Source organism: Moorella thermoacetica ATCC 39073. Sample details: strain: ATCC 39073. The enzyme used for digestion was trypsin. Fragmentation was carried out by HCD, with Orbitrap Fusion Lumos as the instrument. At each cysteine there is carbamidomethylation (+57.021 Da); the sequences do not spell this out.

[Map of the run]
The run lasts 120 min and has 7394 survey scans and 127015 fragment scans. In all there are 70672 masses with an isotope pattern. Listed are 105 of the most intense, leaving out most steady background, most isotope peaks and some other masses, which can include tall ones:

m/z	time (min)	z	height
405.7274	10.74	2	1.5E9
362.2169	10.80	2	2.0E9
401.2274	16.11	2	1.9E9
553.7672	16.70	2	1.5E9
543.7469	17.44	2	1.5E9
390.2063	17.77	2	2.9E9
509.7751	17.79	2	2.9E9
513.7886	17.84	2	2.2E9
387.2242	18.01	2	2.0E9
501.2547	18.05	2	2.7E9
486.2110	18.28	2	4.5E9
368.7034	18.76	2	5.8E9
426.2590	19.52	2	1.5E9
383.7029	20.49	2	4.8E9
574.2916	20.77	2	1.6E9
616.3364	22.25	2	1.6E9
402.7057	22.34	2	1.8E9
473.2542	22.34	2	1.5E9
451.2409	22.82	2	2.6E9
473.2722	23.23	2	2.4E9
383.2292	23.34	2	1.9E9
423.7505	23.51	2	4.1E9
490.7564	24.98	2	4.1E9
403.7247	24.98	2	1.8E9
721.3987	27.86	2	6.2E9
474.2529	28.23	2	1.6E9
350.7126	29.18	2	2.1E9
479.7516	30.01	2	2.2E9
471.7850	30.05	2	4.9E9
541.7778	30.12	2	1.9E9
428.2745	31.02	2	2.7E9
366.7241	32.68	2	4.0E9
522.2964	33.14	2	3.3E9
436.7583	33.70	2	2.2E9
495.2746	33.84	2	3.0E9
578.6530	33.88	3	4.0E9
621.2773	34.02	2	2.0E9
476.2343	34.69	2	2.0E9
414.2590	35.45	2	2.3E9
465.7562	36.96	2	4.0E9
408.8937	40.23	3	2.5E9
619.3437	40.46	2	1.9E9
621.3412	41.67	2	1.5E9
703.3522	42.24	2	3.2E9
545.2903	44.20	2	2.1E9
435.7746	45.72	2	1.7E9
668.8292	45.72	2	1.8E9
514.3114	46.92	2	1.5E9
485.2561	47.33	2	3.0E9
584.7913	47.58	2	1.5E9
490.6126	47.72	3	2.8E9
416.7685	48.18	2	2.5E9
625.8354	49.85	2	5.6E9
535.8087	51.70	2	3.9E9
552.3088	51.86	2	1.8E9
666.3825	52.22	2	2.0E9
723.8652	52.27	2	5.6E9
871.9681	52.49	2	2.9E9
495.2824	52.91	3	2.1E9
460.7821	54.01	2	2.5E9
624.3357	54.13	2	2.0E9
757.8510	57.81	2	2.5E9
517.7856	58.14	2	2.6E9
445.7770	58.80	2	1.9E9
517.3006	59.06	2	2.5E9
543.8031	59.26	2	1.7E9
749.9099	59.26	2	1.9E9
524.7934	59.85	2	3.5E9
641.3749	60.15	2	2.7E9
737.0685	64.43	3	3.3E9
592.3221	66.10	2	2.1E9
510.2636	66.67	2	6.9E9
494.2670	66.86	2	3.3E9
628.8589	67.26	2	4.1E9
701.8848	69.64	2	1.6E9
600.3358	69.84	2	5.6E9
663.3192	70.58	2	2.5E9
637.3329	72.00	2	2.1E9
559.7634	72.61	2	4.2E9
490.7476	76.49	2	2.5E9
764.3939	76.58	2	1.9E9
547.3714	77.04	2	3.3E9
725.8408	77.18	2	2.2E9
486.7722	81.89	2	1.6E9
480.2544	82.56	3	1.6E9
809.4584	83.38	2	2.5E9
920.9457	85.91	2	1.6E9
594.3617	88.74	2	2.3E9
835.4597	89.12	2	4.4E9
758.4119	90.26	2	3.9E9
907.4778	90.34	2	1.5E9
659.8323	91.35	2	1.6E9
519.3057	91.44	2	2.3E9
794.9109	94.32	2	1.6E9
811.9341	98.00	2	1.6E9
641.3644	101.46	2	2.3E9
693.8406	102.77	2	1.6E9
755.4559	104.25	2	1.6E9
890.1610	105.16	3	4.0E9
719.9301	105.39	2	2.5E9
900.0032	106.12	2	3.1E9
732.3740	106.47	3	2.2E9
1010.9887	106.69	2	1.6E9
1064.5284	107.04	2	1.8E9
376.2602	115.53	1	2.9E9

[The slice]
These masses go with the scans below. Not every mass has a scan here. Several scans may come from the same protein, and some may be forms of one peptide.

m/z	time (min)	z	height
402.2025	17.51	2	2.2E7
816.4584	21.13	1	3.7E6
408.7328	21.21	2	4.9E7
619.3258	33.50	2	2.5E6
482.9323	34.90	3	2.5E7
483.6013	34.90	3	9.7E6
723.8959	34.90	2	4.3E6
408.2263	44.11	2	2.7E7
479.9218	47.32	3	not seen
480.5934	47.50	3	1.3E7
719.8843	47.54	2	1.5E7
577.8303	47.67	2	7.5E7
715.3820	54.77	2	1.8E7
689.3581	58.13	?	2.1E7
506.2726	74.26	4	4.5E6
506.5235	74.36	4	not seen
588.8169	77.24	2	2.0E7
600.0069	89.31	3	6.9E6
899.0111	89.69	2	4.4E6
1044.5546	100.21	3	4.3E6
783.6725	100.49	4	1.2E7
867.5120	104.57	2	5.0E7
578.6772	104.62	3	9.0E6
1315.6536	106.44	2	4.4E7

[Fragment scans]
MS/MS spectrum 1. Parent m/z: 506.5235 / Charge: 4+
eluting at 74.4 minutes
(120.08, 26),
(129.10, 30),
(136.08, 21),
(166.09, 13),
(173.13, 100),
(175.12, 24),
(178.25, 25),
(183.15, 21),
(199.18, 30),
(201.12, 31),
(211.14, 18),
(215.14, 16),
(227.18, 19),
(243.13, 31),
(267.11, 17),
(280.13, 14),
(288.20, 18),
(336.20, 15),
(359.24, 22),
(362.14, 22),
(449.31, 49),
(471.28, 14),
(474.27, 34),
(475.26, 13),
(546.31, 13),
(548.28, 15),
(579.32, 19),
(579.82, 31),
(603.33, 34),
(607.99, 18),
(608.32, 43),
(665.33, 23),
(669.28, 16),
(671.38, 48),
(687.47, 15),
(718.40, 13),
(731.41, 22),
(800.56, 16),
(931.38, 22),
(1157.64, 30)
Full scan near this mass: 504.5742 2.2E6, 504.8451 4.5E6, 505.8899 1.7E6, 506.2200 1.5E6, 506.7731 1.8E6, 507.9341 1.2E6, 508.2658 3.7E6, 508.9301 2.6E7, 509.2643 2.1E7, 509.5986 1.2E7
Top candidate: TVADLEHVPLTDKWELR selected as M+1
Reliability: 90%
Lower-ranked matches: none close
Protein: Phenylacetate-coenzyme A ligase (Moth_0933, Q2RJY9)
Labelled peaks:
a2	173.13
y1	175.12
b2	201.12
y2	288.20
y9++	579.32
y9++ isotope	579.82
y4	603.33
y15+++	607.99
y15+++ isotope	608.32
y5	731.41
y9	1157.64

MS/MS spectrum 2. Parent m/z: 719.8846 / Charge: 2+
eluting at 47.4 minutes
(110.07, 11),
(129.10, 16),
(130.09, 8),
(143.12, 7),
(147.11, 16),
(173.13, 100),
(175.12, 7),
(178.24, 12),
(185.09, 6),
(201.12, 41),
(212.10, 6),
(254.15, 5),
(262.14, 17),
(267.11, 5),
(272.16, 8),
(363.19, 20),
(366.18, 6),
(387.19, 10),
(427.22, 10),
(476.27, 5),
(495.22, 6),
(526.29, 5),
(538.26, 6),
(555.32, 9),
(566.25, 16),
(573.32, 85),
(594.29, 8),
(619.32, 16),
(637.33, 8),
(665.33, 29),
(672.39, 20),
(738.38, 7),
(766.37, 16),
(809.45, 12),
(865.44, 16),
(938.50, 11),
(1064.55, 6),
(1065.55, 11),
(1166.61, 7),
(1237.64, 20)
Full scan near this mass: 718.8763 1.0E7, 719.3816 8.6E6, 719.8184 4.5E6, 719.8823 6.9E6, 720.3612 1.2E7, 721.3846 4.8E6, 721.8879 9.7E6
Top candidate: TVADLEHVPLTDK selected as M+1
Reliability: 99%
Lower-ranked matches: none close
Protein: Phenylacetate-coenzyme A ligase (Moth_0933, Q2RJY9)
Labelled peaks:
H immonium	110.07
y1-H2O	129.10
y1-NH3	130.09
y1	147.11
a2	173.13
b2	201.12
b3-H2O	254.15
y2	262.14
internal-EH	267.11
b3	272.16
y3	363.19
internal-EHV	366.18
b4	387.19
internal-PLTD	427.22
y4	476.27
internal-DLEH	495.22
y9++	526.29
y5-H2O	555.32
y5	573.32
y11++	619.32
y6	672.39
b7	766.37
y7	809.45
b8	865.44
y8	938.50
y10	1166.61
y11	1237.64

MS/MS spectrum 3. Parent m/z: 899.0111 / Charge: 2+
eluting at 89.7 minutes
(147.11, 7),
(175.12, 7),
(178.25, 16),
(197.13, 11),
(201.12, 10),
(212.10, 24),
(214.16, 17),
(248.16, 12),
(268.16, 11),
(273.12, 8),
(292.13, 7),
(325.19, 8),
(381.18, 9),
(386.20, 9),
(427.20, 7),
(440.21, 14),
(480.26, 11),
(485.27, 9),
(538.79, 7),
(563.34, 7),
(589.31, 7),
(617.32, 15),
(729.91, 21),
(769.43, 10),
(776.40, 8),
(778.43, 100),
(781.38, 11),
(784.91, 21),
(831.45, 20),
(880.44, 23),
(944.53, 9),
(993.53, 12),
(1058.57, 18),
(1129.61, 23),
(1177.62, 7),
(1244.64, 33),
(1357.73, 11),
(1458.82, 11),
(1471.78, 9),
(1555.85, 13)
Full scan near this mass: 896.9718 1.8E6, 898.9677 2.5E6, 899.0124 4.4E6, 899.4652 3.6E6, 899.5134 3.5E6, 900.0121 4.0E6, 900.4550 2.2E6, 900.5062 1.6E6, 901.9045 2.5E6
Top candidate: QLPPGETGELVITTLTK
Reliability: 90%
Lower-ranked matches: none close
Protein: Phenylacetate-coenzyme A ligase (Moth_0933, Q2RJY9)
Labelled peaks:
y1	147.11
a2	214.16
y2	248.16
internal-PPGE	381.18
y5	563.34
y14++	729.91
y15-H2O++	769.43
y15++	778.43
y14	1458.82
y15	1555.85

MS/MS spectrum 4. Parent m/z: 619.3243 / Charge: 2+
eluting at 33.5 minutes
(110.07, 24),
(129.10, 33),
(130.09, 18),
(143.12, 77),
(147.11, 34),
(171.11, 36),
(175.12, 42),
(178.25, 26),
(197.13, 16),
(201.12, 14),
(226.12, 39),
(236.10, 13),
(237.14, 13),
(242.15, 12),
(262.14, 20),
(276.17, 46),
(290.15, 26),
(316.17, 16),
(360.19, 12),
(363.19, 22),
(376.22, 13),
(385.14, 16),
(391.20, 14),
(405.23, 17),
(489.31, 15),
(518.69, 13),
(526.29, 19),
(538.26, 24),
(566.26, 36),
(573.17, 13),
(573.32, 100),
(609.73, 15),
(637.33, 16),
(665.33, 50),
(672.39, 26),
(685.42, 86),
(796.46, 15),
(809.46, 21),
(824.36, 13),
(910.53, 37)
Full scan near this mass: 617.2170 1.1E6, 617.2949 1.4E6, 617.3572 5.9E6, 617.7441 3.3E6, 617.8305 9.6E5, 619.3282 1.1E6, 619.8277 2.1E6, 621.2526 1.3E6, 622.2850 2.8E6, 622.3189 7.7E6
Top candidate: ADLEHVPLTDK
Reliability: 99%
Lower-ranked matches: none close
Protein: Phenylacetate-coenzyme A ligase (Moth_0933, Q2RJY9)
Labelled peaks:
H immonium	110.07
y1-H2O	129.10
y1-NH3	130.09
y1	147.11
y2	262.14
y3	363.19
y7++	405.23
y9++	526.29
a5	538.26
b5	566.26
y5	573.32
a6	637.33
b6	665.33
y6	672.39
y7	809.46

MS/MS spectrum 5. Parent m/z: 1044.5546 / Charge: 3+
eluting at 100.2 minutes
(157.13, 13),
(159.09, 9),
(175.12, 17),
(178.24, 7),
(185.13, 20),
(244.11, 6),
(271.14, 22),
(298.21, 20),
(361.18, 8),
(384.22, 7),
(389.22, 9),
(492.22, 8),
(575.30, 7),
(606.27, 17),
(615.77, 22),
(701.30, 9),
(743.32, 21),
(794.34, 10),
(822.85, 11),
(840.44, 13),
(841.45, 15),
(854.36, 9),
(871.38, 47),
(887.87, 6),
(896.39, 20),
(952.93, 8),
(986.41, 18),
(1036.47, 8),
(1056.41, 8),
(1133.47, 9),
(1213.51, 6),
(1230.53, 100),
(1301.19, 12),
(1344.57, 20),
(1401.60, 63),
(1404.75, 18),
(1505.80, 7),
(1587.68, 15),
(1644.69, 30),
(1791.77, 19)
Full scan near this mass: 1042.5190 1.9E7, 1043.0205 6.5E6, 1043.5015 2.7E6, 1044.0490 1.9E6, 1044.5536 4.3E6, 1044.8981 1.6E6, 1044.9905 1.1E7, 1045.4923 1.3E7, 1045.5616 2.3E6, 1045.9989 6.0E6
Top candidate: GVNIFPGQVDHVLHLTPGAGSEYQLILTR
Reliability: 60%
Lower-ranked matches: none close
Protein: Phenylacetate-coenzyme A ligase (Moth_0933, Q2RJY9), if the peptide is right
Labelled peaks:
y1	175.12
b3	271.14
b4	384.22
y24++	1301.19
y13	1404.75
y14	1505.80

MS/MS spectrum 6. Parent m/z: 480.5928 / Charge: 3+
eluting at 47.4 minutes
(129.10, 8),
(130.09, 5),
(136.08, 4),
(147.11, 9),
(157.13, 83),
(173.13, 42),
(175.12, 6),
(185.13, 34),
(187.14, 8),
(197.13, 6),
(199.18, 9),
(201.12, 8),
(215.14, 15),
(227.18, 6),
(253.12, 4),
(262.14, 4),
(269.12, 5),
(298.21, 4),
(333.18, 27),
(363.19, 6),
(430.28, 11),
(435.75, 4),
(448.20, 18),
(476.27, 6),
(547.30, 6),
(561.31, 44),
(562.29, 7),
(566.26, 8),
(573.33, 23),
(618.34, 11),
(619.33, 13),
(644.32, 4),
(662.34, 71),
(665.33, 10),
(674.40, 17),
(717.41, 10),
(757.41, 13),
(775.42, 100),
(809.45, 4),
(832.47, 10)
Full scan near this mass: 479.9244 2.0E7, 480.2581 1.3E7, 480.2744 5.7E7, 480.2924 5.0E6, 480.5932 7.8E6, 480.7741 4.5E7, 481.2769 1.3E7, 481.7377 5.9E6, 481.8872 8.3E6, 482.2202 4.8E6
Top candidate: TVADLEHVPLTDK selected as M+2
Reliability: 98%
Lower-ranked matches: none close
Protein: Phenylacetate-coenzyme A ligase (Moth_0933, Q2RJY9)
Labelled peaks:
y1-H2O	129.10
y1-NH3	130.09
y1	147.11
a2	173.13
b2	201.12
y2	262.14
y3	363.19
y5	573.33
y11++	619.33
y7	809.45

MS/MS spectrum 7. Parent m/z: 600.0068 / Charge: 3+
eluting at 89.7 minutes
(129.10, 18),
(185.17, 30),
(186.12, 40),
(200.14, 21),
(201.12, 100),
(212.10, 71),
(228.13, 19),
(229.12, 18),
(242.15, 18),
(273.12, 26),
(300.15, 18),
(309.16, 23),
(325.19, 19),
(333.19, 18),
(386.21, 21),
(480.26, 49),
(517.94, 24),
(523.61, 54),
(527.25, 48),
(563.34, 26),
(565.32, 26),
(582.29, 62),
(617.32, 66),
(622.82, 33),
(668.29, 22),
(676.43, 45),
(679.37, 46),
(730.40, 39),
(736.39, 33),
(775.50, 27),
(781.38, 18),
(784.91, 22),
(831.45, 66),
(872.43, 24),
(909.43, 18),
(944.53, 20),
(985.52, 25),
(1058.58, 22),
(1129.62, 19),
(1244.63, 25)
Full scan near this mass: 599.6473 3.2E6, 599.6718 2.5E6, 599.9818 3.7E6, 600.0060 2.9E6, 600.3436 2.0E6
Top candidate: QLPPGETGELVITTLTK selected as M+1
Reliability: 90%
Lower-ranked matches: none close
Protein: Phenylacetate-coenzyme A ligase (Moth_0933, Q2RJY9)
Labelled peaks:
y1-H2O	129.10
b2	242.15
y5	563.34
y6	676.43
y7	775.50
b9	909.43

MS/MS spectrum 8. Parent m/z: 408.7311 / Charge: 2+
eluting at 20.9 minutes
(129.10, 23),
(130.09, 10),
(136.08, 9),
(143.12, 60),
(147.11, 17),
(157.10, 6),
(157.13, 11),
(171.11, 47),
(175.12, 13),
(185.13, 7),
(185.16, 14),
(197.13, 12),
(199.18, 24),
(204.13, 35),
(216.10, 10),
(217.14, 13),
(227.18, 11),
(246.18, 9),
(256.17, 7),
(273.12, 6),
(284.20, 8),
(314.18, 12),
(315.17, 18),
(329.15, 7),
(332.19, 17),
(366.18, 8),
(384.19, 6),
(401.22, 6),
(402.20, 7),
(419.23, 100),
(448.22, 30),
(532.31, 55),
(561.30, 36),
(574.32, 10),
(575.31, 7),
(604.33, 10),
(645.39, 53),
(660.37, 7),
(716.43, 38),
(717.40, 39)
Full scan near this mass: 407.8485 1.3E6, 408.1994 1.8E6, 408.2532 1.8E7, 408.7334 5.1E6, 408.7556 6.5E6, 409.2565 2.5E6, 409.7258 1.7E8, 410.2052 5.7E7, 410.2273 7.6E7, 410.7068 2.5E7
Top candidate: VGVLGSER
Reliability: 99%
Lower-ranked matches: none close
Protein: Phenylacetate-coenzyme A ligase (Moth_0933, Q2RJY9)
Labelled peaks:
a2	129.10
b2	157.10
y1	175.12
y4-NH3++	216.10
b3	256.17
y4	448.22
y5	561.30
y6	660.37

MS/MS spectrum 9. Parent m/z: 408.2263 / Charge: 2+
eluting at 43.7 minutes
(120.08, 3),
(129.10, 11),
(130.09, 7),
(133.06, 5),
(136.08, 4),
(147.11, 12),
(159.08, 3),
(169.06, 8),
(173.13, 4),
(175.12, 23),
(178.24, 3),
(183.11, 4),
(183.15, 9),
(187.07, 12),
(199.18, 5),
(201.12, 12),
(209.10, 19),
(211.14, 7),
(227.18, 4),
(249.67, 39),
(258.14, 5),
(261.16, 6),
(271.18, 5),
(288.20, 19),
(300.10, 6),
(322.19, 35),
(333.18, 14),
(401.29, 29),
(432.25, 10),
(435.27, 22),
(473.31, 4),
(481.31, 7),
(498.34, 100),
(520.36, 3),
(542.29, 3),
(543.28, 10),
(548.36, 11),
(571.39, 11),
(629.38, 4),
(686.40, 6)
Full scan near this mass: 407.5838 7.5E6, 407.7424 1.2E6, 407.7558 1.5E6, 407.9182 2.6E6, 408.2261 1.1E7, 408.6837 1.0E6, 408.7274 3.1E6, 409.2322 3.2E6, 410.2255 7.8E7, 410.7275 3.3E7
Top candidate: EGMPLLR
Reliability: 99%
Lower-ranked matches: none close
Protein: Phenylacetate-coenzyme A ligase (Moth_0933, Q2RJY9)
Labelled peaks:
a2	159.08
b2-H2O	169.06
y1	175.12
internal-PL-CO	183.15
b2	187.07
internal-LL-CO	199.18
internal-PL	211.14
internal-LL	227.18
y4++	249.67
y2-NH3	271.18
y2	288.20
b3-H2O	300.10
y3	401.29
y4-NH3	481.31
y4	498.34
y5	629.38
y6	686.40

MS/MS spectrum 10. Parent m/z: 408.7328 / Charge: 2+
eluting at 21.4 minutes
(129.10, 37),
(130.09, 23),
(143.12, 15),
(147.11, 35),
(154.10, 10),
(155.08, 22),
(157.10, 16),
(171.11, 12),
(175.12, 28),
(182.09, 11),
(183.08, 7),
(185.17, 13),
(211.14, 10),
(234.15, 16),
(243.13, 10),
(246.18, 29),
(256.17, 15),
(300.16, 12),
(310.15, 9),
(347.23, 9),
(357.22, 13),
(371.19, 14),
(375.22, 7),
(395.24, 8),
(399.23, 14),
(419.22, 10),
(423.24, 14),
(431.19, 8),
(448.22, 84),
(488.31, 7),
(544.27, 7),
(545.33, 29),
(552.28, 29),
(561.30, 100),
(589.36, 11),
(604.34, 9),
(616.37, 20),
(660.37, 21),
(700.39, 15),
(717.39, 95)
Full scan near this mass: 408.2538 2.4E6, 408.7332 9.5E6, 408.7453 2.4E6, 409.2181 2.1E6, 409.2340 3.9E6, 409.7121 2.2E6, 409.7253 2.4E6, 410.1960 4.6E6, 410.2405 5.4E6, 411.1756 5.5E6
Same precursor as scan 8 and at about the same time. Recurring here: scan 8's b2, b3, y1, y4, y5 and y6.
Top candidate: VGVLGSER
Reliability: 99%
Lower-ranked matches: none close
Protein: Phenylacetate-coenzyme A ligase (Moth_0933, Q2RJY9)
Labelled peaks:
a2	129.10
internal-LG-CO	143.12
b2	157.10
internal-LG	171.11
y1	175.12
b3	256.17
internal-VLGS	357.22
y4-NH3	431.19
y4	448.22
y5-NH3	544.27
y5	561.30
y6	660.37
y7	717.39

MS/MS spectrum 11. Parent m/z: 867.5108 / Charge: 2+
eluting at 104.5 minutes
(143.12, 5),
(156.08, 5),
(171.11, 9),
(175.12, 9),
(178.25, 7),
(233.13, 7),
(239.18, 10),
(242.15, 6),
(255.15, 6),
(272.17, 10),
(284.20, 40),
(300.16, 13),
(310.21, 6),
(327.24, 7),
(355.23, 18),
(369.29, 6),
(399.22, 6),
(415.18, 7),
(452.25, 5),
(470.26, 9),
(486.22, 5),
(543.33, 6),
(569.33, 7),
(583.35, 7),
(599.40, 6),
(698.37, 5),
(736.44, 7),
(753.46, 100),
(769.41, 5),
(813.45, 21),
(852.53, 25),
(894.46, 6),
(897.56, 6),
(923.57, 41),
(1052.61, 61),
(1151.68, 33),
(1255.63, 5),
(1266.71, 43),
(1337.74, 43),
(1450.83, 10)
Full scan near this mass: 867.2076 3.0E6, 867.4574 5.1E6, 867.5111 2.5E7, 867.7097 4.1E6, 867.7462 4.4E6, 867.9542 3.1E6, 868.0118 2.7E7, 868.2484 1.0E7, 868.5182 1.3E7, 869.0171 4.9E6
Top candidate: IGILADVEAVPLGTLPR
Reliability: 99%
Lower-ranked matches: none close
Protein: Phenylacetate-coenzyme A ligase (Moth_0933, Q2RJY9)
Labelled peaks:
a2	143.12
b2	171.11
y1	175.12
y2-NH3	255.15
y2	272.17
b3	284.20
internal-LAD	300.16
internal-VPL	310.21
internal-GILA	355.23
internal-LADV	399.22
internal-ADVE	415.18
y5	543.33
b6	583.35
y7-NH3	736.44
y7	753.46
y8	852.53
y9	923.57
y10	1052.61
y11	1151.68
y12	1266.71
y13	1337.74
y14	1450.83

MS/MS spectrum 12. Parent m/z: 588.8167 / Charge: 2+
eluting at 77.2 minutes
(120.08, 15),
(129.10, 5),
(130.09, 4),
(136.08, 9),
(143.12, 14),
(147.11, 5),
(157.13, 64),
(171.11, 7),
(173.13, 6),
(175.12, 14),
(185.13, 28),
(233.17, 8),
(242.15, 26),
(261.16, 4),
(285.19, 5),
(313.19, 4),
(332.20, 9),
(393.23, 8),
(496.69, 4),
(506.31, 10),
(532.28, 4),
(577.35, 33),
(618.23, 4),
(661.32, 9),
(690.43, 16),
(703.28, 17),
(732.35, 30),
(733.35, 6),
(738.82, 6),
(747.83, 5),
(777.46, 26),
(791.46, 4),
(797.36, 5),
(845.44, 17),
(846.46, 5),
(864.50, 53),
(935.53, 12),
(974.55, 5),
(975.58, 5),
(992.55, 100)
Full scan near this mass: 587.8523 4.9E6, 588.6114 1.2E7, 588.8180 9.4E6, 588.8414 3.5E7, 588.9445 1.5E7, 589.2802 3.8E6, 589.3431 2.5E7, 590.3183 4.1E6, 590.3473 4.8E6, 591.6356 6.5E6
Top candidate: ALFLAEEIDR
Reliability: 99%
Lower-ranked matches: none close
Protein: Phenylacetate-coenzyme A ligase (Moth_0933, Q2RJY9)
Labelled peaks:
F immonium	120.08
a2	157.13
y1	175.12
b2	185.13
b3	332.20
y4	532.28
y5	661.32
y6	732.35
y7	845.44

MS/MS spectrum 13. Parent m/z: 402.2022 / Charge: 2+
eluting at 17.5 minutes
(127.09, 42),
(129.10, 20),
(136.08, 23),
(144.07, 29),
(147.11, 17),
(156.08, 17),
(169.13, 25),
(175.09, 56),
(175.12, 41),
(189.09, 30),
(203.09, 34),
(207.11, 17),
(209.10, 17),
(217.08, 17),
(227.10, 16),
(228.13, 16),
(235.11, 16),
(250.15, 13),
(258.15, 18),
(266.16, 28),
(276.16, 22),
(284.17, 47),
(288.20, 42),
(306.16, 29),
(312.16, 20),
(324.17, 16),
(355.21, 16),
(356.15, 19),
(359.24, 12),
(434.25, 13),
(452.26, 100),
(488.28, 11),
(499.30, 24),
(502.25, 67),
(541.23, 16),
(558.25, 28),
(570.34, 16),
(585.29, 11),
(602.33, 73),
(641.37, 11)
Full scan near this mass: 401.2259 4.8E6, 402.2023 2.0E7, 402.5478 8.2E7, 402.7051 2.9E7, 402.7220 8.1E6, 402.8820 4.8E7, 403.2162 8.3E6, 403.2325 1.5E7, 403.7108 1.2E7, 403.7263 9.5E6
Top candidate: MAVPEEK
Reliability: 95%
Lower-ranked matches: none close
Protein: Phenylacetate-coenzyme A ligase (Moth_0933, Q2RJY9)
Labelled peaks:
y1-H2O	129.10
y1	147.11
a2	175.09
b2	203.09
y2-H2O	258.15
y2	276.16
y4	502.25

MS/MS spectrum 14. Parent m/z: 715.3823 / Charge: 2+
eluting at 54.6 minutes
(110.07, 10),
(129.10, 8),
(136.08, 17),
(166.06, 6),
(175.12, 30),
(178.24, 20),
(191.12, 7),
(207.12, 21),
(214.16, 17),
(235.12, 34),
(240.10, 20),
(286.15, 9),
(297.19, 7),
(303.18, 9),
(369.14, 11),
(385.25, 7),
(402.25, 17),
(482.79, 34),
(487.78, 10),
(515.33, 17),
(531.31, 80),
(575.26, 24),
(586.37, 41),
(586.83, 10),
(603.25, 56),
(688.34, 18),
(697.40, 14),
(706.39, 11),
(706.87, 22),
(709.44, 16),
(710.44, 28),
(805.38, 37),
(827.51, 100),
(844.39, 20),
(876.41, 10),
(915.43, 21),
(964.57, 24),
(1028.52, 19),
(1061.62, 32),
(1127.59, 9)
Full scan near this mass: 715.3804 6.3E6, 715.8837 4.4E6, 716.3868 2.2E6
Top candidate: [Gln->pyro-Glu]-QQEPHLQALVQR
Reliability: 99%
Lower-ranked matches: none close
Protein: Phenylacetate-coenzyme A ligase (Moth_0933, Q2RJY9)
Labelled peaks:
H immonium	110.07
y1	175.12
internal-PH-CO	207.12
internal-PH	235.12
b2	240.10
y2-NH3	286.15
y2	303.18
b3	369.14
y3	402.25
y8++	482.79
y4	515.33
y9++	531.31
a5	575.26
y5	586.37
y10-H2O++	586.83
b5	603.25
y6-NH3	697.40
p-NH3++	706.87
y7	827.51
b7	844.39
b8	915.43
y8	964.57
b9	1028.52
y9	1061.62
b10	1127.59

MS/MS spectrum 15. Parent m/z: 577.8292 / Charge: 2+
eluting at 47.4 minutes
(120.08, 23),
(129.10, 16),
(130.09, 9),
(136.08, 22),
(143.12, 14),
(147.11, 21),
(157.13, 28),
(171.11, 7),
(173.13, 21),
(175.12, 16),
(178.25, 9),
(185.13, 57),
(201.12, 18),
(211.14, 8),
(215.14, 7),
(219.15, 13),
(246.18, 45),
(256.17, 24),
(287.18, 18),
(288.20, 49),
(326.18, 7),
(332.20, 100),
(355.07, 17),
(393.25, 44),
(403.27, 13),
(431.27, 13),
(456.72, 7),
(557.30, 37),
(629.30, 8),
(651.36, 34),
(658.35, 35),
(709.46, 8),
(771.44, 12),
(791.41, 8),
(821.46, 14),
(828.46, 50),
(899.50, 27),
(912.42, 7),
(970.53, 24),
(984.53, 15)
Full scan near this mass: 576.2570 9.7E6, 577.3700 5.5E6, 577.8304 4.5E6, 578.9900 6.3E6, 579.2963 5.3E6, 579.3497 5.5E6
Top candidate: LAAAGLTPGDIR
Reliability: 99%
Lower-ranked matches: none close
Protein: Phenylacetate-coenzyme A ligase (Moth_0933, Q2RJY9)
Labelled peaks:
a2	157.13
y1	175.12
b2	185.13
b3	256.17
y2	288.20
y5	557.30
y6	658.35
y7	771.44
y8	828.46
y9	899.50
y10	970.53

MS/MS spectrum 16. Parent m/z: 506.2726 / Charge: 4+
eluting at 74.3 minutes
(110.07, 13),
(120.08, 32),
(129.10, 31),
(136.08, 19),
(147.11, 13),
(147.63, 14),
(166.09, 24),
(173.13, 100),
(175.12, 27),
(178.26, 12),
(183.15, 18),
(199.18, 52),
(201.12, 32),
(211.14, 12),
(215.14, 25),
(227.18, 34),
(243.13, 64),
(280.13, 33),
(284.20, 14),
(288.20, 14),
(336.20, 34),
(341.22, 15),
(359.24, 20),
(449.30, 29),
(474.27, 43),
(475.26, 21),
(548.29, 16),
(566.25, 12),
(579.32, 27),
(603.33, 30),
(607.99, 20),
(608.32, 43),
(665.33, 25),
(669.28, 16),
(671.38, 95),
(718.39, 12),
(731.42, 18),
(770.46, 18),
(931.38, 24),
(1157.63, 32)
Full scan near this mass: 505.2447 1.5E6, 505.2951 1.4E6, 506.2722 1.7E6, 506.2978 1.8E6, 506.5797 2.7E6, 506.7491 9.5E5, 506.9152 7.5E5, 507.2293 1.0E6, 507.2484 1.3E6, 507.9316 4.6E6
Top candidate: TVADLEHVPLTDKWELR
Reliability: 90%
Lower-ranked matches: none close
Protein: Phenylacetate-coenzyme A ligase (Moth_0933, Q2RJY9)
Labelled peaks:
H immonium	110.07
a2	173.13
y1	175.12
b2	201.12
y2	288.20
y9++	579.32
y4	603.33
y15+++	607.99
y15+++ isotope	608.32
y5	731.42
y9	1157.63
Looks chimeric with: SDSHLEFDLDLAR [z=3] - y3 359.24, y4 474.27, b6 669.28, b8 931.38

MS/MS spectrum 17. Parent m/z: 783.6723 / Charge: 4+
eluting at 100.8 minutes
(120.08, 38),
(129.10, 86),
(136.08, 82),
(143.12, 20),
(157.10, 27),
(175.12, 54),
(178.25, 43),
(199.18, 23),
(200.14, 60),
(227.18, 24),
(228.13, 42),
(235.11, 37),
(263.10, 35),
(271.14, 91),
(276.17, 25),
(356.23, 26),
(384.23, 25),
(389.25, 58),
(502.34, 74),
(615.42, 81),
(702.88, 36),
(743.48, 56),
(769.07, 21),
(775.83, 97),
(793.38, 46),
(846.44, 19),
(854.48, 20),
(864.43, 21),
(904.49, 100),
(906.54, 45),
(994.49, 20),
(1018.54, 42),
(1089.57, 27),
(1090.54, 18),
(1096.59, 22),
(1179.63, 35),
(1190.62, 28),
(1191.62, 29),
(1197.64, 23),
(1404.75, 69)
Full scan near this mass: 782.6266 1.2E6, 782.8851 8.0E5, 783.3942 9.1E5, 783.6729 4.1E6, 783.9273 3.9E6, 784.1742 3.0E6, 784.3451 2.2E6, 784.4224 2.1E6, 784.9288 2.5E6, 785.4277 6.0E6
Top candidate: GVNIFPGQVDHVLHLTPGAGSEYQLILTR
Reliability: 90%
Lower-ranked matches: none close
Protein: Phenylacetate-coenzyme A ligase (Moth_0933, Q2RJY9)
Labelled peaks:
F immonium	120.08
a2	129.10
Y immonium	136.08
b2	157.10
y1	175.12
internal-LI-CO	199.18
internal-NI-CO	200.14
internal-LI	227.18
internal-NI	228.13
b3	271.14
y2	276.17
a4	356.23
b4	384.23
y3	389.25
y4	502.34
y5	615.42
y13++	702.88
y6	743.48
y7	906.54
y10	1179.63
y13	1404.75
Looks chimeric with: DFLTANPGIFSEVR [z=2] - b2 263.10, y8 904.49, y9 1018.54, y10 1089.57, y11 1190.62

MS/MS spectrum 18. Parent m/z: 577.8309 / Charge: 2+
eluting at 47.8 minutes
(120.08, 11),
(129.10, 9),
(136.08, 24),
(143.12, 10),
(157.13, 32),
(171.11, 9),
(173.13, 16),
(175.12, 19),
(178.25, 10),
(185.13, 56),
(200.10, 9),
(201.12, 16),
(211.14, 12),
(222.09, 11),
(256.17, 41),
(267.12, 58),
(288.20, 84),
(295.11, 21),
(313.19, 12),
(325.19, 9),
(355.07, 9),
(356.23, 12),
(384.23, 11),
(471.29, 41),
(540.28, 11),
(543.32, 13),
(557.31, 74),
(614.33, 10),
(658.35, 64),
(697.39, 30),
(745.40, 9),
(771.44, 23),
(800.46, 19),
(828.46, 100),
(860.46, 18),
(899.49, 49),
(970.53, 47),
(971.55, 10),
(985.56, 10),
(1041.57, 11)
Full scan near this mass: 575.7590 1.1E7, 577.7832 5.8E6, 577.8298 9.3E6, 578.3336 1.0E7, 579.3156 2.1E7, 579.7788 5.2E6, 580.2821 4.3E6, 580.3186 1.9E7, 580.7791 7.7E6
The same precursor as scan 15 and at about the same time. Shared peaks include that scan's y1, y2, y5, y6, y7, y8, y9 and y10.
Top candidate: LAAAGLTPGDIR
Reliability: 99%
Lower-ranked matches: none close
Protein: Phenylacetate-coenzyme A ligase (Moth_0933, Q2RJY9)
Labelled peaks:
internal-GL-CO	143.12
a2	157.13
internal-GL	171.11
y1	175.12
b2	185.13
internal-AAG	200.10
b3	256.17
y2	288.20
internal-AAGL	313.19
a5	356.23
b5	384.23
y5-NH3	540.28
y5	557.31
y6	658.35
y7	771.44
y8	828.46
y9	899.49
y10	970.53
y11	1041.57

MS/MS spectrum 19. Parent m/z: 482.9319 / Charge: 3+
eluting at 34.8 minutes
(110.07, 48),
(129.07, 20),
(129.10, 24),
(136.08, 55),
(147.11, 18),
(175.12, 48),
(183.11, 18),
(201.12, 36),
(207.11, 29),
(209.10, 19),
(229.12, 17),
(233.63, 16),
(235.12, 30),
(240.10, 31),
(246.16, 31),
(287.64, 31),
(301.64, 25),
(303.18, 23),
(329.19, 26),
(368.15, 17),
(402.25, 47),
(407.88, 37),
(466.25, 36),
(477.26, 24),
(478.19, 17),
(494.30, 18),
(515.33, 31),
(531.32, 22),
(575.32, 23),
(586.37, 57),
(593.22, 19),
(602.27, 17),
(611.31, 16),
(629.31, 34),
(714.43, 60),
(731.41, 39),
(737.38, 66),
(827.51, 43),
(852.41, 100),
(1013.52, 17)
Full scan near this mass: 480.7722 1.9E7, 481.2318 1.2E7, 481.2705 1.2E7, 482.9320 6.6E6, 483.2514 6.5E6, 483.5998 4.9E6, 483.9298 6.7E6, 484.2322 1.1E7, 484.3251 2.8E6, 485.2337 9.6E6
Against scan 14, this peptide measures about 17.02 Da heavier. Recurring here: scan 14's y1, y2, y3, y4, y5, y7 and y9++.
Top candidate: QQEPHLQALVQR
Reliability: 99%
Lower-ranked matches: none close
Protein: Phenylacetate-coenzyme A ligase (Moth_0933, Q2RJY9)
Labelled peaks:
H immonium	110.07
y1	175.12
b2-NH3	240.10
b5-H2O++	301.64
y2	303.18
b3-H2O	368.15
y3	402.25
y4	515.33
y9++	531.32
y5	586.37
b5-H2O	602.27
y6	714.43
y7	827.51

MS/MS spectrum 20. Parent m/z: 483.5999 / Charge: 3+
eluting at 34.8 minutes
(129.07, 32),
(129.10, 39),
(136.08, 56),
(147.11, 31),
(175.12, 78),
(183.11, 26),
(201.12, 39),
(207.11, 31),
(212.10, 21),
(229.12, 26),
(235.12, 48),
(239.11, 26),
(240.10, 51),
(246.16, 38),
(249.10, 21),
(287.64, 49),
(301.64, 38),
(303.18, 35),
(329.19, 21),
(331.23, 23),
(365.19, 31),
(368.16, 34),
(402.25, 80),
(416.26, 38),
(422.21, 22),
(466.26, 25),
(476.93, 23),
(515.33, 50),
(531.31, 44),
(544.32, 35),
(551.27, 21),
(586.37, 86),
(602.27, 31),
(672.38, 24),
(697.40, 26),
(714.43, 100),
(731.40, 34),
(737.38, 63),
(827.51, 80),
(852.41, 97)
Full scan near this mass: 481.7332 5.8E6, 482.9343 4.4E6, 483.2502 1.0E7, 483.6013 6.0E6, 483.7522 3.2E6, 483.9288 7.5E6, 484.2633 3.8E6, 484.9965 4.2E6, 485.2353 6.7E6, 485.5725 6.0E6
Top candidate: QQEPHLQALVQR selected as M+2
Reliability: 99%
Lower-ranked matches: none close
Protein: Phenylacetate-coenzyme A ligase (Moth_0933, Q2RJY9)
Labelled peaks:
y1	175.12
internal-PH	235.12
b2-H2O	239.11
b2-NH3	240.10
b5-H2O++	301.64
y2	303.18
b3-H2O	368.16
y3	402.25
b7-H2O++	422.21
p-H2O+++	476.93
y4	515.33
y9++	531.31
y5	586.37
b5-H2O	602.27
y6-NH3	697.40
y6	714.43
y7	827.51

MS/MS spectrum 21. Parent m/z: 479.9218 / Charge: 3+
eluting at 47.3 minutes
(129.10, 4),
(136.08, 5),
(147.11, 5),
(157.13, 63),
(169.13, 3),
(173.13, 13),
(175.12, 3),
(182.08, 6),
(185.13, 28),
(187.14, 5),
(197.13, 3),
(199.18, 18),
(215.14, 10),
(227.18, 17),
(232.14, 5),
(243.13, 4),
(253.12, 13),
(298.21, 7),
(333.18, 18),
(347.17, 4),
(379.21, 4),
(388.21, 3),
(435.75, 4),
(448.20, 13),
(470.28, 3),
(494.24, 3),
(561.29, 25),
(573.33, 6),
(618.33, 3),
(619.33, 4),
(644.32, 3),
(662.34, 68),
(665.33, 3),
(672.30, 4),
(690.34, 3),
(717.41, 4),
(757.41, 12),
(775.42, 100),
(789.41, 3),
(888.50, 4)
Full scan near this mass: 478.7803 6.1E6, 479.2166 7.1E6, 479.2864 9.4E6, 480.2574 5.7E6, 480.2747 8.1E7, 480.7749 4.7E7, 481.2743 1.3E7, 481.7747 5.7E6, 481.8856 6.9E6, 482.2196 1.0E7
Top candidate: TVADLEHVPLTDK
Reliability: 90%
Lower-ranked matches: none close
Protein: Phenylacetate-coenzyme A ligase (Moth_0933, Q2RJY9)
Labelled peaks:
y1-H2O	129.10
y1	147.11
a2	173.13
y5	573.33
y11++	619.33
Looks chimeric with: ALLTLDGEK [z=2] - b2 185.13, b3 298.21, y3 333.18, y4 448.20, y5 561.29, y6 662.34, y7 775.42, y8 888.50

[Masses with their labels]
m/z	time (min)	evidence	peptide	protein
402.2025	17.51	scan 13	MAVPEEK	Phenylacetate-coenzyme A ligase (Q2RJY9)
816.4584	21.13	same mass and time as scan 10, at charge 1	VGVLGSER	Phenylacetate-coenzyme A ligase (Q2RJY9)
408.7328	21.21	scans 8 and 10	VGVLGSER	Phenylacetate-coenzyme A ligase (Q2RJY9)
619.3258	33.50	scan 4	ADLEHVPLTDK	Phenylacetate-coenzyme A ligase (Q2RJY9)
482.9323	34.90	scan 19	QQEPHLQALVQR	Phenylacetate-coenzyme A ligase (Q2RJY9)
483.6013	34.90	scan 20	QQEPHLQALVQR selected as M+2	Phenylacetate-coenzyme A ligase (Q2RJY9)
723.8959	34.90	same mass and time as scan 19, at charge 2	QQEPHLQALVQR	Phenylacetate-coenzyme A ligase (Q2RJY9)
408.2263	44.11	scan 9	EGMPLLR	Phenylacetate-coenzyme A ligase (Q2RJY9)
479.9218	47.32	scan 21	TVADLEHVPLTDK	Phenylacetate-coenzyme A ligase (Q2RJY9)
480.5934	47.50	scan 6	TVADLEHVPLTDK selected as M+2	Phenylacetate-coenzyme A ligase (Q2RJY9)
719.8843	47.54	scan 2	TVADLEHVPLTDK selected as M+1	Phenylacetate-coenzyme A ligase (Q2RJY9)
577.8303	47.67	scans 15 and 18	LAAAGLTPGDIR	Phenylacetate-coenzyme A ligase (Q2RJY9)
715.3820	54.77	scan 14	[Gln->pyro-Glu]-QQEPHLQALVQR	Phenylacetate-coenzyme A ligase (Q2RJY9)
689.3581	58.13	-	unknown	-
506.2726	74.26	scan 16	TVADLEHVPLTDKWELR	Phenylacetate-coenzyme A ligase (Q2RJY9)
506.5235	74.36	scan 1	TVADLEHVPLTDKWELR selected as M+1	Phenylacetate-coenzyme A ligase (Q2RJY9)
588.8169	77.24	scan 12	ALFLAEEIDR	Phenylacetate-coenzyme A ligase (Q2RJY9)
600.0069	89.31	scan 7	QLPPGETGELVITTLTK selected as M+1	Phenylacetate-coenzyme A ligase (Q2RJY9)
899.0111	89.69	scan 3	QLPPGETGELVITTLTK	Phenylacetate-coenzyme A ligase (Q2RJY9)
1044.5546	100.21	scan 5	GVNIFPGQVDHVLHLTPGAGSEYQLILTR (uncertain)	Phenylacetate-coenzyme A ligase (Q2RJY9), if the peptide is right
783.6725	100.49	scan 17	GVNIFPGQVDHVLHLTPGAGSEYQLILTR	Phenylacetate-coenzyme A ligase (Q2RJY9)
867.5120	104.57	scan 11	IGILADVEAVPLGTLPR	Phenylacetate-coenzyme A ligase (Q2RJY9)
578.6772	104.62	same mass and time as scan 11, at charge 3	IGILADVEAVPLGTLPR	Phenylacetate-coenzyme A ligase (Q2RJY9)
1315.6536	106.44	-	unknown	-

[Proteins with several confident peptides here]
- Scans 1, 2, 3, 4, 6, 7, 8, 9, 10, 11, 12, 13, 14, 15, 16, 17, 18, 19, 20 and 21: 12 peptides of Phenylacetate-coenzyme A ligase (Moth_0933, Q2RJY9). These scans cover residues 21-32, 44-72, 80-86, 188-197, 208-215, 275-298, 336-364 and 398-414 of its 428 residues. Scan 5 may belong here too.